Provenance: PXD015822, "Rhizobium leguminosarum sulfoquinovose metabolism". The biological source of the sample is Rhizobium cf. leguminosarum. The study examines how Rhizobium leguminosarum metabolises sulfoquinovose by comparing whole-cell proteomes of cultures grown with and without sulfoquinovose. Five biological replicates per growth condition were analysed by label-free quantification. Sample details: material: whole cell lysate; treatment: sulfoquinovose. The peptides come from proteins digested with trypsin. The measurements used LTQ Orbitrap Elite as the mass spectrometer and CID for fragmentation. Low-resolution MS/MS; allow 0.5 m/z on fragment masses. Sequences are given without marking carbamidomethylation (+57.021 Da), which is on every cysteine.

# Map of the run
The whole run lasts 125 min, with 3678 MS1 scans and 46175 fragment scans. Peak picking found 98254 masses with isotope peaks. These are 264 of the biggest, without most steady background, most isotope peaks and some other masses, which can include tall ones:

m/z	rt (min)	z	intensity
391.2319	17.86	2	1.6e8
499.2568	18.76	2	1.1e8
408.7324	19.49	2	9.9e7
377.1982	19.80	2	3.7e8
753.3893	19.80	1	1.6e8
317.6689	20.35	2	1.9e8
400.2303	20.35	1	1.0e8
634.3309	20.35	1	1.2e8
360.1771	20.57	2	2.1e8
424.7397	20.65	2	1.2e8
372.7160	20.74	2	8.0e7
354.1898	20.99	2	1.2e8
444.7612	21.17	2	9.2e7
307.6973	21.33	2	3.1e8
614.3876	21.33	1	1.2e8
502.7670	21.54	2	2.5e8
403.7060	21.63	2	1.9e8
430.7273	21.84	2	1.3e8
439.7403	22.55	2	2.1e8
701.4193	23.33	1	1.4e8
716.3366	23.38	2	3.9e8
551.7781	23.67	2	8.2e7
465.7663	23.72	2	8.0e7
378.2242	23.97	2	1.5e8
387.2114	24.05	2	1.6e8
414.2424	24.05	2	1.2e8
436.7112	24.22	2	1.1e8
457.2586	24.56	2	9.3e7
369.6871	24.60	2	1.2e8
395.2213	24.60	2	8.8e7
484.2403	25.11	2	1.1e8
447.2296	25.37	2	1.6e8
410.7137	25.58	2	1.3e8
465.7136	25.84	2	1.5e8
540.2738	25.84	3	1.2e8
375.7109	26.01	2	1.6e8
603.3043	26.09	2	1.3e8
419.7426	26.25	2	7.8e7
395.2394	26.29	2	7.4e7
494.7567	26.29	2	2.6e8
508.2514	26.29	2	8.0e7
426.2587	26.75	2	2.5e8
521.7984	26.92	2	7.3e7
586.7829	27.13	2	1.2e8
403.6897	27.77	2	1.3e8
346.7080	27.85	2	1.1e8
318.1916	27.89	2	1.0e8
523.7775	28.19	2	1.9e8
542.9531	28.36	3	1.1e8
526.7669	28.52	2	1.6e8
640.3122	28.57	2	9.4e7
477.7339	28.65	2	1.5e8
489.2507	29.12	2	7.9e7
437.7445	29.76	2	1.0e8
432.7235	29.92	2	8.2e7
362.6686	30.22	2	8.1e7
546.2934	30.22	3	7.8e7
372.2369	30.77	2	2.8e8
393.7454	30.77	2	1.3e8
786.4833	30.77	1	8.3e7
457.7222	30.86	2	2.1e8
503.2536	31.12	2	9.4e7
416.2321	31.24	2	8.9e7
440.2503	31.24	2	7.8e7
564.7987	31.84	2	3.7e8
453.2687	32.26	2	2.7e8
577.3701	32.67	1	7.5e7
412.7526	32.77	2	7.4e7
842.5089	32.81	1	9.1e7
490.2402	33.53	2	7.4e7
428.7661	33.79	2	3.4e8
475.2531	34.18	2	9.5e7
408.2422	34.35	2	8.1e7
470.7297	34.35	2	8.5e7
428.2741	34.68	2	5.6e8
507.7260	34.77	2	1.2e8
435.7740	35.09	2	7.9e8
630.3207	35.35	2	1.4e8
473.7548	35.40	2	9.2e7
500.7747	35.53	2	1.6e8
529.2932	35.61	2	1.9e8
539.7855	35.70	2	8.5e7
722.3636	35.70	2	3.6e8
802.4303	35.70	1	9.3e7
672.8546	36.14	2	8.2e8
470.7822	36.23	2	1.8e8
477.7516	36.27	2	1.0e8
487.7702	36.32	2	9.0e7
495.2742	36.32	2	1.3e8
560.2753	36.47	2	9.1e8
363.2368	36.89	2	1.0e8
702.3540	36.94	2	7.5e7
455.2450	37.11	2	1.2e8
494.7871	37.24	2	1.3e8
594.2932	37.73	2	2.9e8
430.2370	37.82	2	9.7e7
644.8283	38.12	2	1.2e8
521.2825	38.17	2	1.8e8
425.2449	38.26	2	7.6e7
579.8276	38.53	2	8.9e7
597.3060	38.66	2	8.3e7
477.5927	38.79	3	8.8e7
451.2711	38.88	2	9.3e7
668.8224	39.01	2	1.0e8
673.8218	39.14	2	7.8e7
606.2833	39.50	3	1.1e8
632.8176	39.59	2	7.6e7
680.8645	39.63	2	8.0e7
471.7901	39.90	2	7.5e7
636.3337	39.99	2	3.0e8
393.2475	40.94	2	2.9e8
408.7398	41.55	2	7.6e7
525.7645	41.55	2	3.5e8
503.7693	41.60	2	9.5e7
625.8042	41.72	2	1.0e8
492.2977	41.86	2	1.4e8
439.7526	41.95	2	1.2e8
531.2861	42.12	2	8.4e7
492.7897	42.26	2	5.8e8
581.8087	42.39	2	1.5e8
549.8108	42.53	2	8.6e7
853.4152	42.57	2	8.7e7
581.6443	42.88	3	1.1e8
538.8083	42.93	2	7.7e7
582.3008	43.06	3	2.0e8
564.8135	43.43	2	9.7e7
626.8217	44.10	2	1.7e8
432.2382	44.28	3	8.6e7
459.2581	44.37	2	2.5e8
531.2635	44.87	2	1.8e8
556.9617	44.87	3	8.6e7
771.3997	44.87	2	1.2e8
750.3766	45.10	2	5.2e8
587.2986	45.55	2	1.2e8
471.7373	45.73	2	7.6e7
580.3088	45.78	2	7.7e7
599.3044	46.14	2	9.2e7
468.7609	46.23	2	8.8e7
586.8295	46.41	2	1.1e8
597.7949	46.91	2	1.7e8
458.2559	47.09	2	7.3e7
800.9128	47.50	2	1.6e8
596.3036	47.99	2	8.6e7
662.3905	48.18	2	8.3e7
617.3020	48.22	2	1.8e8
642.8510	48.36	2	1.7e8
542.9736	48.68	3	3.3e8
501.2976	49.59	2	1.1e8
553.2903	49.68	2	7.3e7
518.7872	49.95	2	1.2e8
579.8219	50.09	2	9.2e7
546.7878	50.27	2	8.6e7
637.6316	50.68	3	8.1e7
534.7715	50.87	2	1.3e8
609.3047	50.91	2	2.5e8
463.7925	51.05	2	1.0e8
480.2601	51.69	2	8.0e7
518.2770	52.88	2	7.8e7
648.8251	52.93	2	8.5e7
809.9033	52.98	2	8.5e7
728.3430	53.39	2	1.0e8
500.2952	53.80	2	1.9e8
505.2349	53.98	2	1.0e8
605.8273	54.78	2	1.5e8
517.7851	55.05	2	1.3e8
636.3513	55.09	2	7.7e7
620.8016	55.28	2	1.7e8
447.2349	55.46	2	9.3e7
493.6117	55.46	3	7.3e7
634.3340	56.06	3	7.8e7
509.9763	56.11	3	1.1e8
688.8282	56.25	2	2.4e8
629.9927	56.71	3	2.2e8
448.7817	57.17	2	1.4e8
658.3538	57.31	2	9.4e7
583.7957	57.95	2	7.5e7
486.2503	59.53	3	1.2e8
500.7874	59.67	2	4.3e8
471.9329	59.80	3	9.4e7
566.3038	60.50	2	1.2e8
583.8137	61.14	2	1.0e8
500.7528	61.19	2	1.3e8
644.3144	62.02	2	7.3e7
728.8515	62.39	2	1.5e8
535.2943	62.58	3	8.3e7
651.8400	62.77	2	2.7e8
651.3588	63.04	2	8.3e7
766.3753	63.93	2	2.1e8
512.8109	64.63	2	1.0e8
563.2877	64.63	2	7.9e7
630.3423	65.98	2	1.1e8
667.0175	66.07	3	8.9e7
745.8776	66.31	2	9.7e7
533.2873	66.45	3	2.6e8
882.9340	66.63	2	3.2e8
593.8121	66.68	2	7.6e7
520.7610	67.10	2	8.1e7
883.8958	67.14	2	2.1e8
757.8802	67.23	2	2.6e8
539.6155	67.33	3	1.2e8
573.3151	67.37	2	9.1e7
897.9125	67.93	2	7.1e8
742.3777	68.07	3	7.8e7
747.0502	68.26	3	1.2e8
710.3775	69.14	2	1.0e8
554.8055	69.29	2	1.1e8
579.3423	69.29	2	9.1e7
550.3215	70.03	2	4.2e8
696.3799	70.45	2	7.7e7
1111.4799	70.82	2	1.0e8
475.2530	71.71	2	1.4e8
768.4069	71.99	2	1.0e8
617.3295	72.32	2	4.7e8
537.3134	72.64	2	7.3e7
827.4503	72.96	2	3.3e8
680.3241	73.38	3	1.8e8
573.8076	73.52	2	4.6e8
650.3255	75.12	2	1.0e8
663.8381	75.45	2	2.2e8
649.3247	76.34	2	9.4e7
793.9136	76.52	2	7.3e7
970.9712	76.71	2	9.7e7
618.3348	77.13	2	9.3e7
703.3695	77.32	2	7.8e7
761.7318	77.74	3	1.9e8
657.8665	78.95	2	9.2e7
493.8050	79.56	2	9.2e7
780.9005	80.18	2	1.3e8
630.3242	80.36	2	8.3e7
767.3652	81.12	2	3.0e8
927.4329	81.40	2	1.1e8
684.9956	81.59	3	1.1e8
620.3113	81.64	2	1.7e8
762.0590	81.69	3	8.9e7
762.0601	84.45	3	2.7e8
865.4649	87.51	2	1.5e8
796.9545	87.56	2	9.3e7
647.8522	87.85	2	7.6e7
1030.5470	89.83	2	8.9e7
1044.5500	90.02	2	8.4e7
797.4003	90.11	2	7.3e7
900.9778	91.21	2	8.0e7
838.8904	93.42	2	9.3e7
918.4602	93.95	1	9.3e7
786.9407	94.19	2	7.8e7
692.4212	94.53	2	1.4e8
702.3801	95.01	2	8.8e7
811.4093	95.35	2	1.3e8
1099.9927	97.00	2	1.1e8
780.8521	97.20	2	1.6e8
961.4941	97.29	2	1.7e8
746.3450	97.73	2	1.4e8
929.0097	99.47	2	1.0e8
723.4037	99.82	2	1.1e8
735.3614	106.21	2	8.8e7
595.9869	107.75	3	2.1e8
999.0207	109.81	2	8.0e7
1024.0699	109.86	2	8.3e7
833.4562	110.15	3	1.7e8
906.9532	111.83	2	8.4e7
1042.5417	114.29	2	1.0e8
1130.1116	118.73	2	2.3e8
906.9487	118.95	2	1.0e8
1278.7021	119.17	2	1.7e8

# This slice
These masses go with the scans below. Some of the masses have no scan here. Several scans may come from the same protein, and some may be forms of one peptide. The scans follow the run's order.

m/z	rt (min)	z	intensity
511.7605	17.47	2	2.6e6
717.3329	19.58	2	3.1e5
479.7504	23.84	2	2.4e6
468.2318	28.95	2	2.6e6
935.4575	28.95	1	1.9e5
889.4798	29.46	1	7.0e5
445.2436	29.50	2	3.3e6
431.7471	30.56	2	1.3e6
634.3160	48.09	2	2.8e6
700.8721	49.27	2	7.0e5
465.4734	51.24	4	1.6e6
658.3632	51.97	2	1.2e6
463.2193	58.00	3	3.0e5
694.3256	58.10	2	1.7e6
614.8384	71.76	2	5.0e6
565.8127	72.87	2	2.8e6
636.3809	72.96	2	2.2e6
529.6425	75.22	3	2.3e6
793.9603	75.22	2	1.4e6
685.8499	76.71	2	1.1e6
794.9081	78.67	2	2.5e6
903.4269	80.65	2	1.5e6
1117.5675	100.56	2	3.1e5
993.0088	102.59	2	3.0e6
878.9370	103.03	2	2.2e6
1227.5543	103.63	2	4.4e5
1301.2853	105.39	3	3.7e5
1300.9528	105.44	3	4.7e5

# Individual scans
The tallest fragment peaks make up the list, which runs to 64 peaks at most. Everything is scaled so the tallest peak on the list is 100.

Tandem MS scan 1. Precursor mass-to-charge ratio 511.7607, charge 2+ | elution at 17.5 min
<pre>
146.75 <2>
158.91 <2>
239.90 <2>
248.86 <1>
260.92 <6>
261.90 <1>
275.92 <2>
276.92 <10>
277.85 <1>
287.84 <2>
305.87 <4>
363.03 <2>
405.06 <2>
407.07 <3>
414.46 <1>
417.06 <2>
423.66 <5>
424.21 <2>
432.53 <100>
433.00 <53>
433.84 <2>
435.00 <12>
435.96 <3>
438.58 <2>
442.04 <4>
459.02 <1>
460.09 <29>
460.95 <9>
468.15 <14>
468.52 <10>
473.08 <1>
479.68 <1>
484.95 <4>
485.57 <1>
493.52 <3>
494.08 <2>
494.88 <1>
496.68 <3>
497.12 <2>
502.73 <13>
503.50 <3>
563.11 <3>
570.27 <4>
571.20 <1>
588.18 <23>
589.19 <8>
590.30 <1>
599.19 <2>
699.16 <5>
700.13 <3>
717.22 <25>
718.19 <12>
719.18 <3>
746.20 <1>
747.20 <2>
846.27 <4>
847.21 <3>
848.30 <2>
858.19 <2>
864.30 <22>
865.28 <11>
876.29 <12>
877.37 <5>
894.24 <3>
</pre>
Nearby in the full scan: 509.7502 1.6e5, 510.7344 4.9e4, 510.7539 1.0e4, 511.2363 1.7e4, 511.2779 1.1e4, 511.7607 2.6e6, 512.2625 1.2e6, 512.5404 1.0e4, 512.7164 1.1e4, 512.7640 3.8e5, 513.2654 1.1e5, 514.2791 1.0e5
Ion assignments:
363.03  y3
460.09  y4
588.18  y5
717.22  y6
864.30  y7
432.53  y7++
468.15  y8++
305.87  b3
435.00  b4
563.11  b5
747.20  b7
876.29  b8
442.04  y4-H2O
570.27  y5-H2O
699.16  y6-H2O
846.27  y7-H2O
858.19  b8-H2O
407.07  a4
502.73  precursor-H2O++
435.96  b4 isotope
460.95  y4 isotope
589.19  y5 isotope
718.19  y6 isotope
865.28  y7 isotope
877.37  b8 isotope
Putative IDs:
- SAFEKPSEK [0.99]
Protein: Small ribosomal subunit protein bS21 (rpsU, A0A1S9H4E6, Rhizobium laguerreae)

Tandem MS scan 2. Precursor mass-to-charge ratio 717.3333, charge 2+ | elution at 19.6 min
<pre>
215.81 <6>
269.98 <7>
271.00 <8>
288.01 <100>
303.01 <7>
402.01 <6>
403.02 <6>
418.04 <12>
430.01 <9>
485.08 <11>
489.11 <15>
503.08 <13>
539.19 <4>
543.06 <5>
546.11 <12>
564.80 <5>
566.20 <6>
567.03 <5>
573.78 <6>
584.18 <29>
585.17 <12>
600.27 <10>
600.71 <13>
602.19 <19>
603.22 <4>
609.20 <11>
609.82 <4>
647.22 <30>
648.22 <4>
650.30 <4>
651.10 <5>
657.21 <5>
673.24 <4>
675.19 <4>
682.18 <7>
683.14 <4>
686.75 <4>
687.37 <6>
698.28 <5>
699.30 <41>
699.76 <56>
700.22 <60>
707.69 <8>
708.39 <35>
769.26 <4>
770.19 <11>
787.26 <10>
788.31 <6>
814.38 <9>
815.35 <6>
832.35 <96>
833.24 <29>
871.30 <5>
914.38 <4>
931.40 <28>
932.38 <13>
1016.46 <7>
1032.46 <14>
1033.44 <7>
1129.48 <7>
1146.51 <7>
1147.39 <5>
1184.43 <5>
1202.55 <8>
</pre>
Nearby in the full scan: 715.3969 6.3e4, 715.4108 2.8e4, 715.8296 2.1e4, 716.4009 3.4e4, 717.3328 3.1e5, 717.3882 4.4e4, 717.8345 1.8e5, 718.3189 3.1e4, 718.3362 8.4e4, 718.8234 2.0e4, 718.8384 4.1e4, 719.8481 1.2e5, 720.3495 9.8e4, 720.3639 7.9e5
Ion assignments:
303.01  y3
418.04  y4
546.11  y5
647.22  y6
832.35  y8
931.40  y9
1032.46  y10
1146.51  y11
573.78  y11++
609.20  y12++
288.01  b3
402.01  b4
503.08  b5
602.19  b6
787.26  b8
1016.46  b10
1202.55  b12
814.38  y8-H2O
914.38  y9-NH3
1129.48  y11-NH3
600.27  y12-H2O++
269.98  b3-H2O
271.00  b3-NH3
485.08  b5-H2O
584.18  b6-H2O
698.28  b7-H2O
699.30  b7-NH3
769.26  b8-H2O
770.19  b8-NH3
871.30  b9-NH3
1184.43  b12-H2O
708.39  precursor-H2O++
603.22  b6 isotope
648.22  y6 isotope
788.31  b8 isotope
833.24  y8 isotope
932.38  y9 isotope
1033.44  y10 isotope
1147.39  y11 isotope
Putative IDs:
- DTANTVNATQDAGR [0.99]
Protein: Entericidin (B5P46_20350, A0A4Q1U197, Rhizobium leguminosarum)

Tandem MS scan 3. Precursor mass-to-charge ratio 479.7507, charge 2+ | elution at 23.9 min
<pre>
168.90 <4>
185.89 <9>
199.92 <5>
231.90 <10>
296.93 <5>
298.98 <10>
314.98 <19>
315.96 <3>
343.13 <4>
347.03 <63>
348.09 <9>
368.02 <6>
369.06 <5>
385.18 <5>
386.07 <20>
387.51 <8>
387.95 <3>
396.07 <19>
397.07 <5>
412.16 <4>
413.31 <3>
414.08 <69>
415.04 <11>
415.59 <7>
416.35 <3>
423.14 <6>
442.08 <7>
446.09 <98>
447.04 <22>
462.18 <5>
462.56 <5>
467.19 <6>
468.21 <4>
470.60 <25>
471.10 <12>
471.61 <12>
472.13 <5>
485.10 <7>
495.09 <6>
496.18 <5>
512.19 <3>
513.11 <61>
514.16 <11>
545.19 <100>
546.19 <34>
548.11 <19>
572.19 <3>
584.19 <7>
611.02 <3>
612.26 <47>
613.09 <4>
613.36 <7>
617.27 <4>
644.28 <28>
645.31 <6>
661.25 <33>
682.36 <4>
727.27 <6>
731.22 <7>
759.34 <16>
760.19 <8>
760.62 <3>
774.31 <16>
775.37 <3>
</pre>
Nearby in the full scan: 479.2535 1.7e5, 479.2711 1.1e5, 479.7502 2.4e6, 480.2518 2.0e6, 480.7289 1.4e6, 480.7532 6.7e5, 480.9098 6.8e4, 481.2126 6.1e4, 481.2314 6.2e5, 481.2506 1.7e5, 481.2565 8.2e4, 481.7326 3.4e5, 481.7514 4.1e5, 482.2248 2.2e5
Ion assignments: no ion series assigned
Putative IDs: no peptide assigned

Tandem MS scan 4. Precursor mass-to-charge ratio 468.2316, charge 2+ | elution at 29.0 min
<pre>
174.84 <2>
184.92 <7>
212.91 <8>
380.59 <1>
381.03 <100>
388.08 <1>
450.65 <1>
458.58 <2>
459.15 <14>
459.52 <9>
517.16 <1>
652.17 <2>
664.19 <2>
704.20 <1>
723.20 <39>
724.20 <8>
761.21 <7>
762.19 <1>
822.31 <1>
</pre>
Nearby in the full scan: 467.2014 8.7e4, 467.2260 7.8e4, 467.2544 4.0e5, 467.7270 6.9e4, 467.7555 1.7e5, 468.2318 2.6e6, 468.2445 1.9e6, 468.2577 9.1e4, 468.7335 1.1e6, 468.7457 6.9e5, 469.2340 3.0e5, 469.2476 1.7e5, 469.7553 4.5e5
Ion assignments:
388.08  y3
381.03  y6++
459.15  precursor-H2O++
Putative IDs:
- SSPFEVNR [0.98]
Protein: Exodeoxyribonuclease III (BMW22_10570, A0A1L3Z8U7, Rhizobium leguminosarum)

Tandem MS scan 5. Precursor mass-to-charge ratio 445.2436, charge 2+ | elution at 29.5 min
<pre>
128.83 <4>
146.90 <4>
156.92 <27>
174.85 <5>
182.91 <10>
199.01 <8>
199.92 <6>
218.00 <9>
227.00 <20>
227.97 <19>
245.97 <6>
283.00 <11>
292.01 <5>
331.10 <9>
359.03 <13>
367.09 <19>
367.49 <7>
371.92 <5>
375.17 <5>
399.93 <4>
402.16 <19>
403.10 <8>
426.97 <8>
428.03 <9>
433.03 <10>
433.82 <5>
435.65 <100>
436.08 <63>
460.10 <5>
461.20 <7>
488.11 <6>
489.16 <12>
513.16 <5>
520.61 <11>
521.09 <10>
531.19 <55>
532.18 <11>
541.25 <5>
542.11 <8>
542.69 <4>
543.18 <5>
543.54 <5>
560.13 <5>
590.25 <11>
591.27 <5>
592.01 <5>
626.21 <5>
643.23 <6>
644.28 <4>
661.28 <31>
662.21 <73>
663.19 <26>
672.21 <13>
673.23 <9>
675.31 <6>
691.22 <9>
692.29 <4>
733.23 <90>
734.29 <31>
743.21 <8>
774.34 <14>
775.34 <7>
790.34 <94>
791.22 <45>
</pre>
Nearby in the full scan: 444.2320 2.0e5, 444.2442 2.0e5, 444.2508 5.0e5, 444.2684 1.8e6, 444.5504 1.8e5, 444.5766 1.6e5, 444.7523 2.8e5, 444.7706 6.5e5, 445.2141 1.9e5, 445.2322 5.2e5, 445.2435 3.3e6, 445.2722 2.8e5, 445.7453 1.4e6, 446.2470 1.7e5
Ion assignments:
146.90  y1
218.00  y2
331.10  y3
402.16  y4
531.19  y5
662.21  y6
733.23  y7
367.09  y7++
790.34  y8
156.92  b2
227.97  b3
359.03  b4
488.11  b5
672.21  b7
743.21  b8
513.16  y5-H2O
541.25  b6-H2O
460.10  a5
436.08  precursor-H2O++
532.18  y5 isotope
663.19  y6 isotope
734.29  y7 isotope
791.22  y8 isotope
Putative IDs:
- VGAMEAIAK [0.99]
Protein: Aldo/keto reductase (HLI17_32315, A0A7Y2RBP7, Rhizobium laguerreae)

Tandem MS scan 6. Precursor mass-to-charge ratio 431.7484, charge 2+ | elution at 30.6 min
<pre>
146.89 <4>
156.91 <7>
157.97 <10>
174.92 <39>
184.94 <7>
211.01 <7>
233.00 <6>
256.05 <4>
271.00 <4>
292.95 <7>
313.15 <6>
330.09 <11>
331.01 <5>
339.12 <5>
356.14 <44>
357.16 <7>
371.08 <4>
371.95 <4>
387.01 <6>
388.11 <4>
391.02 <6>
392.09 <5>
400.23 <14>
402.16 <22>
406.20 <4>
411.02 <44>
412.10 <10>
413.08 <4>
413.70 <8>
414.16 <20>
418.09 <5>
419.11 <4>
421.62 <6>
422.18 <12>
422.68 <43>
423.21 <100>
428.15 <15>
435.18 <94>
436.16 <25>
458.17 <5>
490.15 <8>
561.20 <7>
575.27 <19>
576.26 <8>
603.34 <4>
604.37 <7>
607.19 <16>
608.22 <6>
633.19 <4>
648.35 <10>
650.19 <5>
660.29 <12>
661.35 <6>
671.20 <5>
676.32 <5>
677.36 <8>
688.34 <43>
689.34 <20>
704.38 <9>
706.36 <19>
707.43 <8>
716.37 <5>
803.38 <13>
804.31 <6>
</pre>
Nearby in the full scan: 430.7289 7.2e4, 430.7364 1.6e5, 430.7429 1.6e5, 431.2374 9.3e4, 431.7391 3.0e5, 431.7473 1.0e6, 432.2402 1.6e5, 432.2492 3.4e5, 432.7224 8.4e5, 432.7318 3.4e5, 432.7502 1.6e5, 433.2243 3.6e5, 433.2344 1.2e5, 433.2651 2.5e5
Ion assignments:
174.92  y1
435.18  y3
607.19  y5
706.36  y6
256.05  b2
313.15  b3
428.15  b4
575.27  b5
688.34  b6
157.97  y1-NH3
671.20  b6-NH3
660.29  a6
422.68  precursor-H2O++
436.16  y3 isotope
576.26  b5 isotope
608.22  y5 isotope
707.43  y6 isotope
Putative IDs:
- RVGDFLR [0.99]
Protein: Aldo/keto reductase (HLI17_32315, A0A7Y2RBP7, Rhizobium laguerreae)

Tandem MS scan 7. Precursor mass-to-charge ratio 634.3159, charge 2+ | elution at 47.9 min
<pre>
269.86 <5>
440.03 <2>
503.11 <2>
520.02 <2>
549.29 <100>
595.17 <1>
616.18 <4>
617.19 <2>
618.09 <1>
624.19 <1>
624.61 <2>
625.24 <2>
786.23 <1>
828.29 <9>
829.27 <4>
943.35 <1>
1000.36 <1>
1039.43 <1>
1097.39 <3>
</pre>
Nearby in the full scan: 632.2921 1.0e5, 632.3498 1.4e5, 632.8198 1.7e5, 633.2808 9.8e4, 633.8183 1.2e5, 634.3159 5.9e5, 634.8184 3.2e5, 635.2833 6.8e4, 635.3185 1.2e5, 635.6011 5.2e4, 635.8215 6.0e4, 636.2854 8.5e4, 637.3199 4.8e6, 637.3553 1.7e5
Ion assignments:
503.11  y4
828.29  y7
1097.39  y10
549.29  y10++
829.27  y7 isotope
Putative IDs:
- GLPGDPLDEQAR [0.99]
Protein: Exodeoxyribonuclease III (BMW22_10570, A0A1L3Z8U7, Rhizobium leguminosarum)

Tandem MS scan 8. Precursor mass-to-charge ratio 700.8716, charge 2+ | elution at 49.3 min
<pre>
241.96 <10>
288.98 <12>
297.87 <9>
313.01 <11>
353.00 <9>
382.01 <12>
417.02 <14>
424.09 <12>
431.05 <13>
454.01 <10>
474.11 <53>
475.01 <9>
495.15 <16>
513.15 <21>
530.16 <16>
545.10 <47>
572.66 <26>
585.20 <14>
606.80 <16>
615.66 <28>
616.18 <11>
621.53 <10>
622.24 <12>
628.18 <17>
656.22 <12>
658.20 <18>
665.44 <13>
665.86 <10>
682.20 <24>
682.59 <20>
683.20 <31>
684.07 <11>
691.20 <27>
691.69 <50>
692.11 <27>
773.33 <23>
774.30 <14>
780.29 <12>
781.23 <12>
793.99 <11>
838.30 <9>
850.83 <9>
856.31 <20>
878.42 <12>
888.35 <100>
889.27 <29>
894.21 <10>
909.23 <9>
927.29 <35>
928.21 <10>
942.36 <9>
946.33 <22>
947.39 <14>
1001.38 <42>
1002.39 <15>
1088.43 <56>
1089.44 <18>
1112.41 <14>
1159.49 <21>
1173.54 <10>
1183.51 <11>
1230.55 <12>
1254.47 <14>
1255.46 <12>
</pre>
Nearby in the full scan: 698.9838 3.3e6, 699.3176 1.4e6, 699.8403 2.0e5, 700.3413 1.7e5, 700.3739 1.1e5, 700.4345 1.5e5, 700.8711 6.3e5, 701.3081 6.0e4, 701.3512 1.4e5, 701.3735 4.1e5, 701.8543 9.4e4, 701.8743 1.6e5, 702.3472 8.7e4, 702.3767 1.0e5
Ion assignments:
288.98  y3
417.02  y4
474.11  y5
545.10  y6
658.20  y7
773.33  y8
888.35  y9
1001.38  y10
1088.43  y11
1159.49  y12
1230.55  y13
615.66  y13++
241.96  b3
313.01  b4
513.15  b6
628.18  b7
856.31  b9
927.29  b10
1112.41  b12
1183.51  b13
1254.47  b14
382.01  b5-H2O
495.15  b6-H2O
838.30  b9-H2O
691.69  precursor-H2O++
475.01  y5 isotope
774.30  y8 isotope
889.27  y9 isotope
928.21  b10 isotope
1002.39  y10 isotope
1089.44  y11 isotope
1255.46  b14 isotope
Putative IDs:
- VAAASLDDIAGQAAK [0.99]
Protein: DUF808 family protein (GR204_22050, A0A6P0BAZ0, Rhizobium leguminosarum)

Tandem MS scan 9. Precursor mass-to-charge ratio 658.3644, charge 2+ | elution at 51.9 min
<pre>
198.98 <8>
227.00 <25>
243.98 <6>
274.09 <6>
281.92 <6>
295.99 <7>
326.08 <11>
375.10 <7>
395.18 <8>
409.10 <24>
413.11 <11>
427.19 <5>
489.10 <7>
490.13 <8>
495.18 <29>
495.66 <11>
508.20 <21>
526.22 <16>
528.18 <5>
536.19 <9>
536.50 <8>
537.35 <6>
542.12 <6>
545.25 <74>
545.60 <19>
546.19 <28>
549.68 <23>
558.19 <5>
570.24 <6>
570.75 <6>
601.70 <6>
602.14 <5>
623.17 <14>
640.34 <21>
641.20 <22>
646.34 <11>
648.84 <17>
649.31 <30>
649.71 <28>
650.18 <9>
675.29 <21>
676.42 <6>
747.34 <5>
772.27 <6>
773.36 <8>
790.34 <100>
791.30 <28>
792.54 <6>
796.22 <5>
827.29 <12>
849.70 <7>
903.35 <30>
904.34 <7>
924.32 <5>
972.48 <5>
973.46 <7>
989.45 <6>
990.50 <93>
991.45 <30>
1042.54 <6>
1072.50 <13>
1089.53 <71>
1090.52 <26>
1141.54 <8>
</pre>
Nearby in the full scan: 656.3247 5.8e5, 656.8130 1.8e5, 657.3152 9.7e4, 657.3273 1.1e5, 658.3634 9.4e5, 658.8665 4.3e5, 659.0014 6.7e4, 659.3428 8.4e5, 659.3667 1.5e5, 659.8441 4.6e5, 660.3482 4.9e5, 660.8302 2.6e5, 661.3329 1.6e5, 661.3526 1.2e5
Ion assignments:
274.09  y2
375.10  y3
489.10  y4
675.29  y6
790.34  y7
903.35  y8
990.50  y9
495.66  y9++
1089.53  y10
545.25  y10++
601.70  y11++
227.00  b2
326.08  b3
413.11  b4
526.22  b5
641.20  b6
827.29  b8
1042.54  b10
1141.54  b11
528.18  y5-H2O
772.27  y7-H2O
972.48  y9-H2O
973.46  y9-NH3
1072.50  y10-NH3
395.18  b4-H2O
508.20  b5-H2O
623.17  b6-H2O
924.32  b9-NH3
198.98  a2
649.31  precursor-H2O++
676.42  y6 isotope
791.30  y7 isotope
904.34  y8 isotope
991.45  y9 isotope
1090.52  y10 isotope
Putative IDs:
- ILVSIDEGNTVR [0.99]
Protein: Pilus formation protein N-terminal domain-containing protein (ELI03_22990, A0A4Q8Y551, Rhizobium leguminosarum)

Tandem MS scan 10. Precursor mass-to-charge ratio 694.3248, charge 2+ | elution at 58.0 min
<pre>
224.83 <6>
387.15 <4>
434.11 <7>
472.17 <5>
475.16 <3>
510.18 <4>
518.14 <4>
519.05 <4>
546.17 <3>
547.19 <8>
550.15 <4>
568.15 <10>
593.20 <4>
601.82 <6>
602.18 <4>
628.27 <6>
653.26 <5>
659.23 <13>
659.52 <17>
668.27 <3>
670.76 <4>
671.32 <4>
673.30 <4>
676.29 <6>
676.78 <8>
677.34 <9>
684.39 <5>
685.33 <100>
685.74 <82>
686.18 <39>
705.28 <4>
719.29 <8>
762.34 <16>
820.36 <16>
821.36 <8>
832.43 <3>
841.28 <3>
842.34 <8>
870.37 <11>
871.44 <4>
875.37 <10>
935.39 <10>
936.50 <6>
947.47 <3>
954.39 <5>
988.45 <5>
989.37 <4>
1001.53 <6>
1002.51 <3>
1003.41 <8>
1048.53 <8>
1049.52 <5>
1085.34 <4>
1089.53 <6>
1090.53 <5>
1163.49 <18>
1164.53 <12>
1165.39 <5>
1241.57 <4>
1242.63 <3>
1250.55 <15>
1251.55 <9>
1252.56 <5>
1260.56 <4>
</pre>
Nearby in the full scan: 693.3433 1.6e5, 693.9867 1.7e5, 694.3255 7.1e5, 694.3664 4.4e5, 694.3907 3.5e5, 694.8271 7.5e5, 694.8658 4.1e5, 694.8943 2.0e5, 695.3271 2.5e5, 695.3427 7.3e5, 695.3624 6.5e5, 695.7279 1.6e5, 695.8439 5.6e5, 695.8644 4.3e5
Ion assignments:
434.11  y4
547.19  y5
820.36  y7
935.39  y8
1048.53  y9
1163.49  y10
1250.55  y11
568.15  b5
841.28  b7
954.39  b8
1085.34  b9
550.15  b5-H2O
685.33  precursor-H2O++
821.36  y7 isotope
1049.52  y9 isotope
1164.53  y10 isotope
1251.55  y11 isotope
Putative IDs:
- HSDLDCILMAGR [0.99]
Protein: Aldo/keto reductase (HLI17_32315, A0A7Y2RBP7, Rhizobium laguerreae)

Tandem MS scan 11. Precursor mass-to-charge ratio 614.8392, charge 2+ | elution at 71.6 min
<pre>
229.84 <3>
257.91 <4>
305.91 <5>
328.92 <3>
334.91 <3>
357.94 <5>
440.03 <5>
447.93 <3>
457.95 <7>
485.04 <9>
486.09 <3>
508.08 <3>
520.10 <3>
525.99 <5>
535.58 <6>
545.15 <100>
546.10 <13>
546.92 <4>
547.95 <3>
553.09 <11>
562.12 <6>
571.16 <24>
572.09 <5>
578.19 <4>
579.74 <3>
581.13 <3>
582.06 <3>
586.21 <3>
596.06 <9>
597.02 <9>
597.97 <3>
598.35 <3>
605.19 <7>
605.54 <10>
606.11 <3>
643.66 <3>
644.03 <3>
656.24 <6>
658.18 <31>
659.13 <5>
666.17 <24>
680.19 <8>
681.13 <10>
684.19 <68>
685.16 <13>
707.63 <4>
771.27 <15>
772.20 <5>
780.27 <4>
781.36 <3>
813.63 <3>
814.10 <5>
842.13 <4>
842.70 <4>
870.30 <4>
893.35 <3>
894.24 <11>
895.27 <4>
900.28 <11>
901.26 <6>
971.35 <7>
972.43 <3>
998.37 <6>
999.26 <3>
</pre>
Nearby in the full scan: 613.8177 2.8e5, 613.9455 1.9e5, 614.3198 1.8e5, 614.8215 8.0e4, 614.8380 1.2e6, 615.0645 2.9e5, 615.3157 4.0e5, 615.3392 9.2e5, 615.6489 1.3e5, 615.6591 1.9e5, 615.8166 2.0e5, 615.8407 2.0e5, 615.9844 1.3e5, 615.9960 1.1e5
Ion assignments:
334.91  y2
545.15  y4
658.18  y5
771.27  y6
900.28  y7
971.35  y8
535.58  y9++
257.91  b3
328.92  b4
571.16  b6
684.19  b7
894.24  b9
440.03  b5-H2O
553.09  b6-H2O
666.17  b7-H2O
656.24  a7
605.54  precursor-H2O++
546.10  y4 isotope
572.09  b6 isotope
659.13  y5 isotope
685.16  b7 isotope
772.20  y6 isotope
895.27  b9 isotope
901.26  y7 isotope
972.43  y8 isotope
Putative IDs:
- SAVAELLPLCR [0.99]
Protein: Aldo/keto reductase (HLI17_32315, A0A7Y2RBP7, Rhizobium laguerreae)

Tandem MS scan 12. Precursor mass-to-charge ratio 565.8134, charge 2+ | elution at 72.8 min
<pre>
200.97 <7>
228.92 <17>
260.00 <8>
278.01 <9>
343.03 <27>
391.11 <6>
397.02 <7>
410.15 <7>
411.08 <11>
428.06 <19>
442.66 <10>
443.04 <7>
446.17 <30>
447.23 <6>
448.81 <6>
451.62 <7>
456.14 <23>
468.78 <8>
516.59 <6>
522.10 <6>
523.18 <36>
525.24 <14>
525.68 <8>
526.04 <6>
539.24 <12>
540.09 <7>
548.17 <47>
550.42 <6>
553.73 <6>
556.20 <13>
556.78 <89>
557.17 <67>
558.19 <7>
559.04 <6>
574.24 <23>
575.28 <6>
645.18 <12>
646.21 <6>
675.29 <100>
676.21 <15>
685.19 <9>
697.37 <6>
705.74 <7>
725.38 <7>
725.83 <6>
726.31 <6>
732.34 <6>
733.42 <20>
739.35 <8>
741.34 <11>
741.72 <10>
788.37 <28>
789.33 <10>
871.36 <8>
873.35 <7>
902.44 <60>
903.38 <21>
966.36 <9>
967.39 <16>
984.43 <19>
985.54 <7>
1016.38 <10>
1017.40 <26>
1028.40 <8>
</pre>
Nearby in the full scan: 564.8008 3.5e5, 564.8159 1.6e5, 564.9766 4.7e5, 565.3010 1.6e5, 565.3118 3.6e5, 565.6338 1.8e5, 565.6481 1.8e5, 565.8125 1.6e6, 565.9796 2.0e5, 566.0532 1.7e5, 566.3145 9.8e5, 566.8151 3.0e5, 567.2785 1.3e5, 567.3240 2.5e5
Ion assignments:
260.00  y2
446.17  y3
574.24  y4
675.29  y5
788.37  y6
902.44  y7
451.62  y7++
1017.40  y8
228.92  b2
343.03  b3
456.14  b4
685.19  b6
871.36  b7
984.43  b8
442.66  y7-H2O++
539.24  b5-H2O
966.36  b8-H2O
967.39  b8-NH3
200.97  a2
556.78  precursor-H2O++
447.23  y3 isotope
575.28  y4 isotope
676.21  y5 isotope
789.33  y6 isotope
903.38  y7 isotope
985.54  b8 isotope
Putative IDs:
- IDNLTQWLK [0.99]
Protein: Exodeoxyribonuclease III (BMW22_10570, A0A1L3Z8U7, Rhizobium leguminosarum)

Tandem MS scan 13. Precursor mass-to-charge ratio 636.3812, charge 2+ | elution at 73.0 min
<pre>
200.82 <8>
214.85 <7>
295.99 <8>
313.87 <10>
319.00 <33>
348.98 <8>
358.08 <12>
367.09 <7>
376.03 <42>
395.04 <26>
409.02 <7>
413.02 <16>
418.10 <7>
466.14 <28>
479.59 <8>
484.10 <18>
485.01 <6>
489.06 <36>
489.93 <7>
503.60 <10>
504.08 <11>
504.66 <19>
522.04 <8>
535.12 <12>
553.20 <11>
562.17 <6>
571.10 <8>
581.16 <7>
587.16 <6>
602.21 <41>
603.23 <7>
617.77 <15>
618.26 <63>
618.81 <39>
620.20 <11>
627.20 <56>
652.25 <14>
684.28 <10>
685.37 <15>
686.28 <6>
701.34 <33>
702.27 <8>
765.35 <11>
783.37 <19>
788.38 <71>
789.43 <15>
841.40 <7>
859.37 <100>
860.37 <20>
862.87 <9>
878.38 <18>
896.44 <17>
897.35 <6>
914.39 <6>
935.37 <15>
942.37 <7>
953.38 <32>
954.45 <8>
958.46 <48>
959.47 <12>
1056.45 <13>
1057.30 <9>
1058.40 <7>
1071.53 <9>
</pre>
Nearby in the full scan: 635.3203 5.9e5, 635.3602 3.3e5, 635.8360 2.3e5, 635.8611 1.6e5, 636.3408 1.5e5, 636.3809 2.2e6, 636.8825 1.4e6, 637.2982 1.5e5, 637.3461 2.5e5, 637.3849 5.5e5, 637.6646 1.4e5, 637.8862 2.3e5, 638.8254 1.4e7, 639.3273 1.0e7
Ion assignments:
319.00  y3
376.03  y4
489.06  y5
602.21  y6
701.34  y7
788.38  y8
859.37  y9
958.46  y10
479.59  y10++
1071.53  y11
200.82  b2
313.87  b3
413.02  b4
484.10  b5
571.10  b6
783.37  b8
896.44  b9
953.38  b10
358.08  y4-H2O
684.28  y7-NH3
841.40  y9-H2O
295.99  b3-H2O
395.04  b4-H2O
466.14  b5-H2O
553.20  b6-H2O
652.25  b7-H2O
765.35  b8-H2O
878.38  b9-H2O
935.37  b10-H2O
627.20  precursor-H2O++
485.01  b5 isotope
489.93  y5 isotope
603.23  y6 isotope
702.27  y7 isotope
789.43  y8 isotope
860.37  y9 isotope
897.35  b9 isotope
954.45  b10 isotope
959.47  y10 isotope
Putative IDs:
- EAIVASVLIGTAK [0.99]
Protein: Aldo/keto reductase (HLI17_32315, A0A7Y2RBP7, Rhizobium laguerreae)

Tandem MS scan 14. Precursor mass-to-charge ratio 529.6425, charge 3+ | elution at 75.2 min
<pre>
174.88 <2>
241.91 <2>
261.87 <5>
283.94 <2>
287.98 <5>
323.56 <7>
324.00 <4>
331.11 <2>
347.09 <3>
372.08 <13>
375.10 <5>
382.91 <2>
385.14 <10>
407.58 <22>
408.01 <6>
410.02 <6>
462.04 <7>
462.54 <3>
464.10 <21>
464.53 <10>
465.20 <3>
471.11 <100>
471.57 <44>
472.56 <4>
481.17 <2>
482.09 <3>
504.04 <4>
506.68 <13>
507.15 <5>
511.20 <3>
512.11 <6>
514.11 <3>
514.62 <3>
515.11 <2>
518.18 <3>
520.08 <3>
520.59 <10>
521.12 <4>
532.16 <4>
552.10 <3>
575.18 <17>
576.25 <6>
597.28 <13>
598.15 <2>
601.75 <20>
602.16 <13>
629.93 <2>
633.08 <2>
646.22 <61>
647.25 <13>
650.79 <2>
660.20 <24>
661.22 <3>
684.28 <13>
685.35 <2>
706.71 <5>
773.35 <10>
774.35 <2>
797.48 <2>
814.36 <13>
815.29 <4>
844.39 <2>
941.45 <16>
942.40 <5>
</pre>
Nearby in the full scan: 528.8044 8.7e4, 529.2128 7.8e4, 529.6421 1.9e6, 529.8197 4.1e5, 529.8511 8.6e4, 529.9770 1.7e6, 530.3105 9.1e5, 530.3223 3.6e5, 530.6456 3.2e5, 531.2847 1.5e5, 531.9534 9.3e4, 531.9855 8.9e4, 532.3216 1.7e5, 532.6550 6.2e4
Ion assignments:
385.14  y3
532.16  y4
660.20  y5
773.35  y6
844.39  y7
941.45  y8
471.11  y8++
506.68  y9++
575.18  b6
646.22  b7
323.56  b7++
372.08  b8++
814.36  b9
407.58  b9++
464.10  b10++
601.75  b12++
576.25  b6 isotope
661.22  y5 isotope
774.35  y6 isotope
815.29  b9 isotope
942.40  y8 isotope
Putative IDs:
- HGVPLAAPALQFPLR [0.99]
Protein: Aldo/keto reductase (HLI17_32315, A0A7Y2RBP7, Rhizobium laguerreae)

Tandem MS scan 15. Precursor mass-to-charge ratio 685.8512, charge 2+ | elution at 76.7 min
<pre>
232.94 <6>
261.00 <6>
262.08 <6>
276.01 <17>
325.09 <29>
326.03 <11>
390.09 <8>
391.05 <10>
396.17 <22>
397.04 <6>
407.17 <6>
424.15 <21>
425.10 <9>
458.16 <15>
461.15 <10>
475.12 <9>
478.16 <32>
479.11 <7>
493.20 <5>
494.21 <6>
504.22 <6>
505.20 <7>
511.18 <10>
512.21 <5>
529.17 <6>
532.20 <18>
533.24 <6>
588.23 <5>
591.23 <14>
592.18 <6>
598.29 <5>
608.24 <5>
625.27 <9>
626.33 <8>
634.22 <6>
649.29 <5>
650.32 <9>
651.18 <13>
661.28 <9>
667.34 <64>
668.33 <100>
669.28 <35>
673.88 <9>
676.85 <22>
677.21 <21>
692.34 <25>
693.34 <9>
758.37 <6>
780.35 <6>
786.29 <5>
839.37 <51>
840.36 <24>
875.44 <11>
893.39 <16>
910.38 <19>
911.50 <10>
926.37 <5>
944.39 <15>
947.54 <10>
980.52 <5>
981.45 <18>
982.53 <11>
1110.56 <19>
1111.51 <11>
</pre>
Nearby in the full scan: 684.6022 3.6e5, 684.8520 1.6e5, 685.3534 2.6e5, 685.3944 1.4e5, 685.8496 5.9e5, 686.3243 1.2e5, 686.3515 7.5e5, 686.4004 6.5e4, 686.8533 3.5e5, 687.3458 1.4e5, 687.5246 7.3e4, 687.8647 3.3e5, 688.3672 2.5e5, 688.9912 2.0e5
Ion assignments:
276.01  y2
391.05  y3
478.16  y4
591.23  y5
692.34  y6
839.37  y7
910.38  y8
981.45  y9
1110.56  y10
261.00  b2
390.09  b3
461.15  b4
532.20  b5
780.35  b7
893.39  b8
980.52  b9
661.28  b6-H2O
875.44  b8-H2O
504.22  a5
676.85  precursor-H2O++
479.11  y4 isotope
533.24  b5 isotope
592.18  y5 isotope
693.34  y6 isotope
840.36  y7 isotope
911.50  y8 isotope
982.53  y9 isotope
1111.51  y10 isotope
Putative IDs:
- FLEAAFTLSDTR [0.99]
Protein: Exodeoxyribonuclease III (BMW22_10570, A0A1L3Z8U7, Rhizobium leguminosarum)

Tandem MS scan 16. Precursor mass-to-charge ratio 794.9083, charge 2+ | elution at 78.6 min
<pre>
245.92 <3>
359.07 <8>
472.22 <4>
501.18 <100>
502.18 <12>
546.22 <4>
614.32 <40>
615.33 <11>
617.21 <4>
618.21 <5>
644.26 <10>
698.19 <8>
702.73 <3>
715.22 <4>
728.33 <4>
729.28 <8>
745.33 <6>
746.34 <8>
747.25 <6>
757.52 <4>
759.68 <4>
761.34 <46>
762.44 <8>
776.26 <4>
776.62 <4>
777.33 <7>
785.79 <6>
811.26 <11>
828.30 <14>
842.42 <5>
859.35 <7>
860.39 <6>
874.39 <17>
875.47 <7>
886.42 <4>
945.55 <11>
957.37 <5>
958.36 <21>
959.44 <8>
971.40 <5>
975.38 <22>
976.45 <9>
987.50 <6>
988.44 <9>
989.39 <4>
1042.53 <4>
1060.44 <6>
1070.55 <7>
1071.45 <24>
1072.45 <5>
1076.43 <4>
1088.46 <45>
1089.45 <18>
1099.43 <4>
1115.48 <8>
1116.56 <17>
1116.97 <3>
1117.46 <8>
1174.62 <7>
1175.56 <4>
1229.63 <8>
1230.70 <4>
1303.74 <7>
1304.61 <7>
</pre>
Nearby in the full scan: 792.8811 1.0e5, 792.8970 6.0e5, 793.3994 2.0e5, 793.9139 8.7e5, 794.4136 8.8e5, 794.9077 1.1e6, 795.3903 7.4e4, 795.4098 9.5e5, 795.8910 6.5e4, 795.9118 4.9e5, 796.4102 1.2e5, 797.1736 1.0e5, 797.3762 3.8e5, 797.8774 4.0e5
Ion assignments:
501.18  y4
614.32  y5
761.34  y6
874.39  y7
945.55  y8
1174.62  y10
1303.74  y11
745.33  y12++
644.26  b5
715.22  b6
828.30  b7
975.38  b8
1088.46  b9
1042.53  y9-H2O
698.19  b6-NH3
811.26  b7-NH3
957.37  b8-H2O
958.36  b8-NH3
1070.55  b9-H2O
1071.45  b9-NH3
785.79  precursor-H2O++
502.18  y4 isotope
615.33  y5 isotope
762.44  y6 isotope
875.47  y7 isotope
959.44  b8-NH3 isotope
976.45  b8 isotope
1072.45  b9-NH3 isotope
1089.45  b9 isotope
1175.56  y10 isotope
Putative IDs:
- VWENDALFLPQTR [0.99]
Protein: Exodeoxyribonuclease III (BMW22_10570, A0A1L3Z8U7, Rhizobium leguminosarum)

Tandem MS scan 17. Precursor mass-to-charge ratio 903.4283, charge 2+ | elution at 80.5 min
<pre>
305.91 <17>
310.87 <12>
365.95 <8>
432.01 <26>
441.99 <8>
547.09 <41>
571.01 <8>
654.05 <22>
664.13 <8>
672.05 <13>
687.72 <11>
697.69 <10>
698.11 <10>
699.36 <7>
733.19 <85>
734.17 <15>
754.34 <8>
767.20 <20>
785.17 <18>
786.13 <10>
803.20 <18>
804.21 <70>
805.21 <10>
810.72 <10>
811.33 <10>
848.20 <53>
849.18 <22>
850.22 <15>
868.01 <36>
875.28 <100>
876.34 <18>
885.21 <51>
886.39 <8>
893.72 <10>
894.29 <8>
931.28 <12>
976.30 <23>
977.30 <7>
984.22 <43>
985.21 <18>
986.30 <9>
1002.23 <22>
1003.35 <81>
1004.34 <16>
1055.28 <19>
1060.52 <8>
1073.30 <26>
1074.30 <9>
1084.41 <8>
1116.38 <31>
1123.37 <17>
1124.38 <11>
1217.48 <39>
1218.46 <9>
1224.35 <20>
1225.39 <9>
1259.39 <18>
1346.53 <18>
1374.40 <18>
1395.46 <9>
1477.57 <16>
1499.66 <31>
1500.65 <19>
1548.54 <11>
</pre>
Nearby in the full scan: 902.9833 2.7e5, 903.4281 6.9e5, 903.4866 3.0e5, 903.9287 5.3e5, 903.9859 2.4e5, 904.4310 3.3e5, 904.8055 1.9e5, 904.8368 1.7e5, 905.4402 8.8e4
Ion assignments:
547.09  y5
733.19  y6
804.21  y7
875.28  y8
1003.35  y9
1116.38  y10
1217.48  y11
1346.53  y12
1477.57  y13
1548.54  y14
803.20  b7
931.28  b8
1002.23  b9
1073.30  b10
1259.39  b11
1374.40  b12
310.87  b3-H2O
441.99  b4-H2O
571.01  b5-H2O
672.05  b6-H2O
785.17  b7-H2O
984.22  b9-H2O
1055.28  b10-H2O
432.01  y4 or a4
894.29  precursor-H2O++
734.17  y6 isotope
805.21  y7 isotope
876.34  y8 isotope
1004.34  y9 isotope
1074.30  b10 isotope
1218.46  y11 isotope
Putative IDs:
- EQAMETLQAAWDSGIR [0.99]
Protein: Aldo/keto reductase (HLI17_32315, A0A7Y2RBP7, Rhizobium laguerreae)

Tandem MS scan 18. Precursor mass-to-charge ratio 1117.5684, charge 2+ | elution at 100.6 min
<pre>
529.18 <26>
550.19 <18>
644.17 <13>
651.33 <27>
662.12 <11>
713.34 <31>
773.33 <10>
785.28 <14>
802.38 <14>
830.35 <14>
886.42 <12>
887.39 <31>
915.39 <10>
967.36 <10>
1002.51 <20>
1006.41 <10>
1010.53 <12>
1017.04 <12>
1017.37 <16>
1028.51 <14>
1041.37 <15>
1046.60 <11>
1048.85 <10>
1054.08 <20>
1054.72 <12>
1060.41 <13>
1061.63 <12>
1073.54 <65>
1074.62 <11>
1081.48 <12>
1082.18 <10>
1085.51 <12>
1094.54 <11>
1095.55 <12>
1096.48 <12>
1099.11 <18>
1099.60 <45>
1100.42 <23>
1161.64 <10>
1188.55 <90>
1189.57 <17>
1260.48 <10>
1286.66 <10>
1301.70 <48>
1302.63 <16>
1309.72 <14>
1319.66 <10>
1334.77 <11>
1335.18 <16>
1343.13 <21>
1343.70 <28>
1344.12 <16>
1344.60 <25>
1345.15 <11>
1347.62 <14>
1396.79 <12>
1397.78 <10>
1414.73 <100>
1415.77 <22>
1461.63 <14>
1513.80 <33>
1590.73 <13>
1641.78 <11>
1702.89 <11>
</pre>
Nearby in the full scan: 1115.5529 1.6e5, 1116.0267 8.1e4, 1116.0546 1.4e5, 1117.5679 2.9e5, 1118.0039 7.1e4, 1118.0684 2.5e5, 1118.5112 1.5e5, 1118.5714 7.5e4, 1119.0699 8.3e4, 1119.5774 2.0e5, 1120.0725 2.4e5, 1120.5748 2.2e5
Ion assignments:
830.35  y7
887.39  y8
1002.51  y9
1073.54  y10
1188.55  y11
1301.70  y12
651.33  y12++
1414.73  y13
1513.80  y14
1046.60  b10
1161.64  b11
1347.62  b13
1702.89  b17
802.38  b8-H2O
1028.51  b10-H2O
1319.66  a13
1074.62  y10 isotope
1189.57  y11 isotope
1302.63  y12 isotope
1415.77  y13 isotope
Putative IDs:
- SFGTTNLVLLDADGNAILDER [0.90]
Protein: Pilus formation protein N-terminal domain-containing protein (ELI03_22990, A0A4Q8Y551, Rhizobium leguminosarum)

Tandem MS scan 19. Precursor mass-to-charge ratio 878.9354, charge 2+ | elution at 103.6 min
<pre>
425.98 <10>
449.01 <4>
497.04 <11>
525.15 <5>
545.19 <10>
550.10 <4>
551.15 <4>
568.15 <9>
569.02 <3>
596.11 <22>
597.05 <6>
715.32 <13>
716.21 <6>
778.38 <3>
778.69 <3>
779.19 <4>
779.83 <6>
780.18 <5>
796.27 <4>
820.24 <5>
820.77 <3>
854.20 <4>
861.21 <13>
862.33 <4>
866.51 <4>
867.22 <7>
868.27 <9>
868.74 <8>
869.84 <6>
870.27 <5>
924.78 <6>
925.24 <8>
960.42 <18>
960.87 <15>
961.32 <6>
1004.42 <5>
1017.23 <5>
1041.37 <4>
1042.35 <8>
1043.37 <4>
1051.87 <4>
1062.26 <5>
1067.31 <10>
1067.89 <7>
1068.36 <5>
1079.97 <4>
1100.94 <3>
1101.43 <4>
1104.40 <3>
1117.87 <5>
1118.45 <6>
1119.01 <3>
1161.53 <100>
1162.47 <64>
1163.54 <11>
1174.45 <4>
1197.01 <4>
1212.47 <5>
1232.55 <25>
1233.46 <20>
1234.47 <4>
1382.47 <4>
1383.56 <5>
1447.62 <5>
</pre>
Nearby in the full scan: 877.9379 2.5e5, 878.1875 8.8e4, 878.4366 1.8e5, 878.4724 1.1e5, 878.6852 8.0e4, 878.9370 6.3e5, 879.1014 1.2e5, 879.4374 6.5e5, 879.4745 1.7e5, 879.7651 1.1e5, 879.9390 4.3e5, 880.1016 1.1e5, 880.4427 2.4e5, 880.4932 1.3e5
Ion assignments:
545.19  y5
715.32  y7
1161.53  y10
1232.55  y11
425.98  b3
525.15  b4
596.11  b5
1042.35  b8
1212.47  b10
1382.47  b12
861.21  b7-H2O
497.04  a4
568.15  a5
597.05  b5 isotope
716.21  y7 isotope
862.33  b7-H2O isotope
1043.37  b8 isotope
1162.47  y10 isotope
1233.46  y11 isotope
Putative IDs:
- YFDVAPWYGLGLAER [0.90]
Protein: Aldo/keto reductase (HLI17_32315, A0A7Y2RBP7, Rhizobium laguerreae)

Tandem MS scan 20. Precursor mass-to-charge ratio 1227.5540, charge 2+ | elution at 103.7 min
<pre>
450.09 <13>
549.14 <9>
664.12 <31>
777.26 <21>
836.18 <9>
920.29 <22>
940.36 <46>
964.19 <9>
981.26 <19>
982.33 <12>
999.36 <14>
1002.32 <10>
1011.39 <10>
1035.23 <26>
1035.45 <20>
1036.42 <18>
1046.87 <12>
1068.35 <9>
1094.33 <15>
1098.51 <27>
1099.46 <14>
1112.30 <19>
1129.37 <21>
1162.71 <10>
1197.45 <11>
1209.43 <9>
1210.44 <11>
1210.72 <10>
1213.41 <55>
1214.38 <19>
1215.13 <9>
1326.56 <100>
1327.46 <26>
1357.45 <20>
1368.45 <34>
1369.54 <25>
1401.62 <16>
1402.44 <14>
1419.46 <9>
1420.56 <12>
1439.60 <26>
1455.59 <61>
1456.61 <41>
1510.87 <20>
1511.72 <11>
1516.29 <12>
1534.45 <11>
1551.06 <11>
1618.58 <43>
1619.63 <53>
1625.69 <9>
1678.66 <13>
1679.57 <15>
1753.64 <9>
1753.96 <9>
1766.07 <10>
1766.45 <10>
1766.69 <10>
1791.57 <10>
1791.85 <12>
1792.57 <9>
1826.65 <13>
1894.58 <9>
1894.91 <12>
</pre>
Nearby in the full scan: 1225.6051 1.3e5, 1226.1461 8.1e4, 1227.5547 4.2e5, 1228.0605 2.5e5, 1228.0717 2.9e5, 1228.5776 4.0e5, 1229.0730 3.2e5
Ion assignments:
920.29  y8
1035.23  y9
1368.45  y11
1455.59  y12
1618.58  y13
836.18  b8
999.36  b9
1419.46  b12
1534.45  b13
981.26  b9-H2O
1068.35  b10-H2O
1401.62  b12-H2O
1679.57  b14-H2O
1369.54  y11 isotope
1456.61  y12 isotope
1619.63  y13 isotope
Putative IDs:
- ATTDATQFYSFWDYQAGAWPK [0.90]
Protein: Exodeoxyribonuclease III (BMW22_10570, A0A1L3Z8U7, Rhizobium leguminosarum)

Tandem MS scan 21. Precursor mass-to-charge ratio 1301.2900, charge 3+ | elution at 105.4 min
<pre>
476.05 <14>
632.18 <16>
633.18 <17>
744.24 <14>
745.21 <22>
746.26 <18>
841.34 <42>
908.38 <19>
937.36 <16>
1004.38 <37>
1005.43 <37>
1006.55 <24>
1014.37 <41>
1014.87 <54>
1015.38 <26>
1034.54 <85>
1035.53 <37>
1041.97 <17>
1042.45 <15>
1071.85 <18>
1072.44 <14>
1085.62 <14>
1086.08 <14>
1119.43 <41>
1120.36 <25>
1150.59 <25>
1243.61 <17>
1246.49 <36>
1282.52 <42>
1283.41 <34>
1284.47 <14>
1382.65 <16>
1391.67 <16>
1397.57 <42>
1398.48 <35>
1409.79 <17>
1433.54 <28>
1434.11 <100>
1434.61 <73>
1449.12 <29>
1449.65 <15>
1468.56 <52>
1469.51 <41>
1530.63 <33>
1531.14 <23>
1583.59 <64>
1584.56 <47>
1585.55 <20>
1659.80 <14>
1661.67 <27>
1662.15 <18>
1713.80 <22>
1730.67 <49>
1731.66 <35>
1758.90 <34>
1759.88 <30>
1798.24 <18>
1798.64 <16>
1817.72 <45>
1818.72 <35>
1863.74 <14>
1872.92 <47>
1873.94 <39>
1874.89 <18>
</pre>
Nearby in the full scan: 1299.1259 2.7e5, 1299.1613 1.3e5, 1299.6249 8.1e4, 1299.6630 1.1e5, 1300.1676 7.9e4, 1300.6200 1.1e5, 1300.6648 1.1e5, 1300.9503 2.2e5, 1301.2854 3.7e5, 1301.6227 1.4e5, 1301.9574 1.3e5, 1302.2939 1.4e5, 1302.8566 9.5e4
Ion assignments:
841.34  y7
1004.38  y8
1119.43  y9
1282.52  y10
1397.57  y11
1468.56  y12
1583.59  y13
1730.67  y14
1817.72  y15
1014.87  y17++
1071.85  y18++
1246.49  y21++
1434.11  y24++
1661.67  y29++
1034.54  b10
1409.79  b13
1659.80  b15
1758.90  b16
937.36  b17++
1042.45  b19++
1086.08  b20++
1449.12  b26++
1530.63  b27++
1798.24  b32++
1863.74  b33++
1150.59  b21-H2O++
1243.61  b23-H2O++
1382.65  b25-H2O++
1391.67  b25++ or b13-H2O
1035.53  b10 isotope
1120.36  y9 isotope
1283.41  y10 isotope
1398.48  y11 isotope
1469.51  y12 isotope
1584.56  y13 isotope
1731.66  y14 isotope
1818.72  y15 isotope
Putative IDs:
- LLRPVPTGTVPDYSYVDPLSFDADYDYSYDGIMR isolated at M+1 [0.60]
- LLRPVPTGTVPDYSYVN[Deamidated]PLSFDADYDYSYDGIMR isolated at M+1 [0.25]
Protein: Aldo/keto reductase (HLI17_32315, A0A7Y2RBP7, Rhizobium laguerreae) (or a close relative), if the peptide is right

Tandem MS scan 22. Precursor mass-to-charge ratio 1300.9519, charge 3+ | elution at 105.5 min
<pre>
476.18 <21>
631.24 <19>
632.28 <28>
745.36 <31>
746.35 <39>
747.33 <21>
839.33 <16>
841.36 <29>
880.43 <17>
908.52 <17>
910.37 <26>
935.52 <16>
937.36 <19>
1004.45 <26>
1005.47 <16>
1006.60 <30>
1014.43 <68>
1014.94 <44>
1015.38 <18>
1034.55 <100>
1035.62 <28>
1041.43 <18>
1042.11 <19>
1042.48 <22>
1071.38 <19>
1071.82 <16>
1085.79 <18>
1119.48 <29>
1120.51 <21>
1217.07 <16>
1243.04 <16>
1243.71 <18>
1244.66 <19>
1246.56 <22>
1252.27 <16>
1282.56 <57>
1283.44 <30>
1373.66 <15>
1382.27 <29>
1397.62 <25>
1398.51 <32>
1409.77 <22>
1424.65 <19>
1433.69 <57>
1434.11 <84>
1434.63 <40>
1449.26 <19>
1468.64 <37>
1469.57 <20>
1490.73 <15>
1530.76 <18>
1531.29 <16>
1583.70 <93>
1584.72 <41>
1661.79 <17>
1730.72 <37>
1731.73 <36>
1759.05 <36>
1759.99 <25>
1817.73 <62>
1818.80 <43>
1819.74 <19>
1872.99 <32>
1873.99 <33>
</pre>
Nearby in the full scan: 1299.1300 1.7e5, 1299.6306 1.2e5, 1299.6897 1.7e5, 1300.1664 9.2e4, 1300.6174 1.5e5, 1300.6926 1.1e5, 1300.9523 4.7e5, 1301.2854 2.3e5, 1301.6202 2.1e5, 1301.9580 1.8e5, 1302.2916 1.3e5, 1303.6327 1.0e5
Ion assignments:
476.18  y4
841.36  y7
1004.45  y8
1119.48  y9
1282.56  y10
1397.62  y11
1468.64  y12
1583.70  y13
1730.72  y14
1817.73  y15
1014.43  y17++
1071.82  y18++
1246.56  y21++
1434.11  y24++
1661.79  y29++
935.52  b9
1034.55  b10
1409.77  b13
1759.05  b16
937.36  b17++
1042.48  b19++
1217.07  b22++
1449.26  b26++
1530.76  b27++
1243.71  b23-H2O++
1005.47  y8 isotope
1035.62  b10 isotope
1120.51  y9 isotope
1283.44  y10 isotope
1469.57  y12 isotope
1584.72  y13 isotope
1731.73  y14 isotope
1818.80  y15 isotope
Putative IDs:
- LLRPVPTGTVPDYSYVDPLSFDADYDYSYDGIMR [0.98]
Protein: Aldo/keto reductase (HLI17_32315, A0A7Y2RBP7, Rhizobium laguerreae) (or a close relative)

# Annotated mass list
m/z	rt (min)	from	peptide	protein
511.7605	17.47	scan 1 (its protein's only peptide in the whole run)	SAFEKPSEK	rpsU (rests on one peptide)
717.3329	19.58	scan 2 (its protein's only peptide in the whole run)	DTANTVNATQDAGR	Entericidin (A0A4Q1U197) (rests on one peptide)
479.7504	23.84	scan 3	unlabelled	-
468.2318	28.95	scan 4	SSPFEVNR	Exodeoxyribonuclease III (A0A1L3Z8U7)
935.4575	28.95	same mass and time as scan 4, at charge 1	SSPFEVNR	Exodeoxyribonuclease III (A0A1L3Z8U7)
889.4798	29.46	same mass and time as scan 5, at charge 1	VGAMEAIAK	Aldo/keto reductase (A0A7Y2RBP7)
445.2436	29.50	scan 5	VGAMEAIAK	Aldo/keto reductase (A0A7Y2RBP7)
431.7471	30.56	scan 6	RVGDFLR	Aldo/keto reductase (A0A7Y2RBP7)
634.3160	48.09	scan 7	GLPGDPLDEQAR	Exodeoxyribonuclease III (A0A1L3Z8U7)
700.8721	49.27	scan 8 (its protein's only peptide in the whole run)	VAAASLDDIAGQAAK	DUF808 family protein (A0A6P0BAZ0) (rests on one peptide)
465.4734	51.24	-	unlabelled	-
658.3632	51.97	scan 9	ILVSIDEGNTVR	Pilus formation protein N-terminal domain-containing protein (A0A4Q8Y551)
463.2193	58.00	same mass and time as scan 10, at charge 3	HSDLDCILMAGR	Aldo/keto reductase (A0A7Y2RBP7)
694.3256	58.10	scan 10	HSDLDCILMAGR	Aldo/keto reductase (A0A7Y2RBP7)
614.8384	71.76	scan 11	SAVAELLPLCR	Aldo/keto reductase (A0A7Y2RBP7)
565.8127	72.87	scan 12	IDNLTQWLK	Exodeoxyribonuclease III (A0A1L3Z8U7)
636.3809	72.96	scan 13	EAIVASVLIGTAK	Aldo/keto reductase (A0A7Y2RBP7)
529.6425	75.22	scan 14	HGVPLAAPALQFPLR	Aldo/keto reductase (A0A7Y2RBP7)
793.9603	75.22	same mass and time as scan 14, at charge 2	HGVPLAAPALQFPLR	Aldo/keto reductase (A0A7Y2RBP7)
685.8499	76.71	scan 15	FLEAAFTLSDTR	Exodeoxyribonuclease III (A0A1L3Z8U7)
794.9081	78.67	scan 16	VWENDALFLPQTR	Exodeoxyribonuclease III (A0A1L3Z8U7)
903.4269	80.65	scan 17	EQAMETLQAAWDSGIR	Aldo/keto reductase (A0A7Y2RBP7)
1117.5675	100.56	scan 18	SFGTTNLVLLDADGNAILDER	Pilus formation protein N-terminal domain-containing protein (A0A4Q8Y551)
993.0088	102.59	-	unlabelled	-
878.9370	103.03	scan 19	YFDVAPWYGLGLAER	Aldo/keto reductase (A0A7Y2RBP7)
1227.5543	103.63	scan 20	ATTDATQFYSFWDYQAGAWPK	Exodeoxyribonuclease III (A0A1L3Z8U7)
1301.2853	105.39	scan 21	LLRPVPTGTVPDYSYVDPLSFDADYDYSYDGIMR isolated at M+1 (uncertain)	Aldo/keto reductase (A0A7Y2RBP7) (or a close relative), if the peptide is right
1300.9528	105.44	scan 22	LLRPVPTGTVPDYSYVDPLSFDADYDYSYDGIMR	Aldo/keto reductase (A0A7Y2RBP7) (or a close relative)

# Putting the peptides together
- Scans 4, 7, 12, 15, 16 and 20: 6 peptides of Exodeoxyribonuclease III (BMW22_10570, A0A1L3Z8U7, Rhizobium leguminosarum). These scans cover residues 15-23, 71-102, 166-178 and 195-215 of its 263 residues.
- Scans 5, 6, 10, 11, 13, 14, 17, 19 and 22: 9 peptides of Aldo/keto reductase (HLI17_32315, A0A7Y2RBP7, Rhizobium laguerreae). These scans cover residues 33-70, 86-119, 194-205, 212-222, 262-270 and 272-299 of its 339 residues. 1 of the peptides could also come from a close relative. Scan 21 may belong here too.
- Scans 9 and 18: 2 peptides of Pilus formation protein N-terminal domain-containing protein (ELI03_22990, A0A4Q8Y551, Rhizobium leguminosarum). These scans cover residues 74-106 of its 136 residues.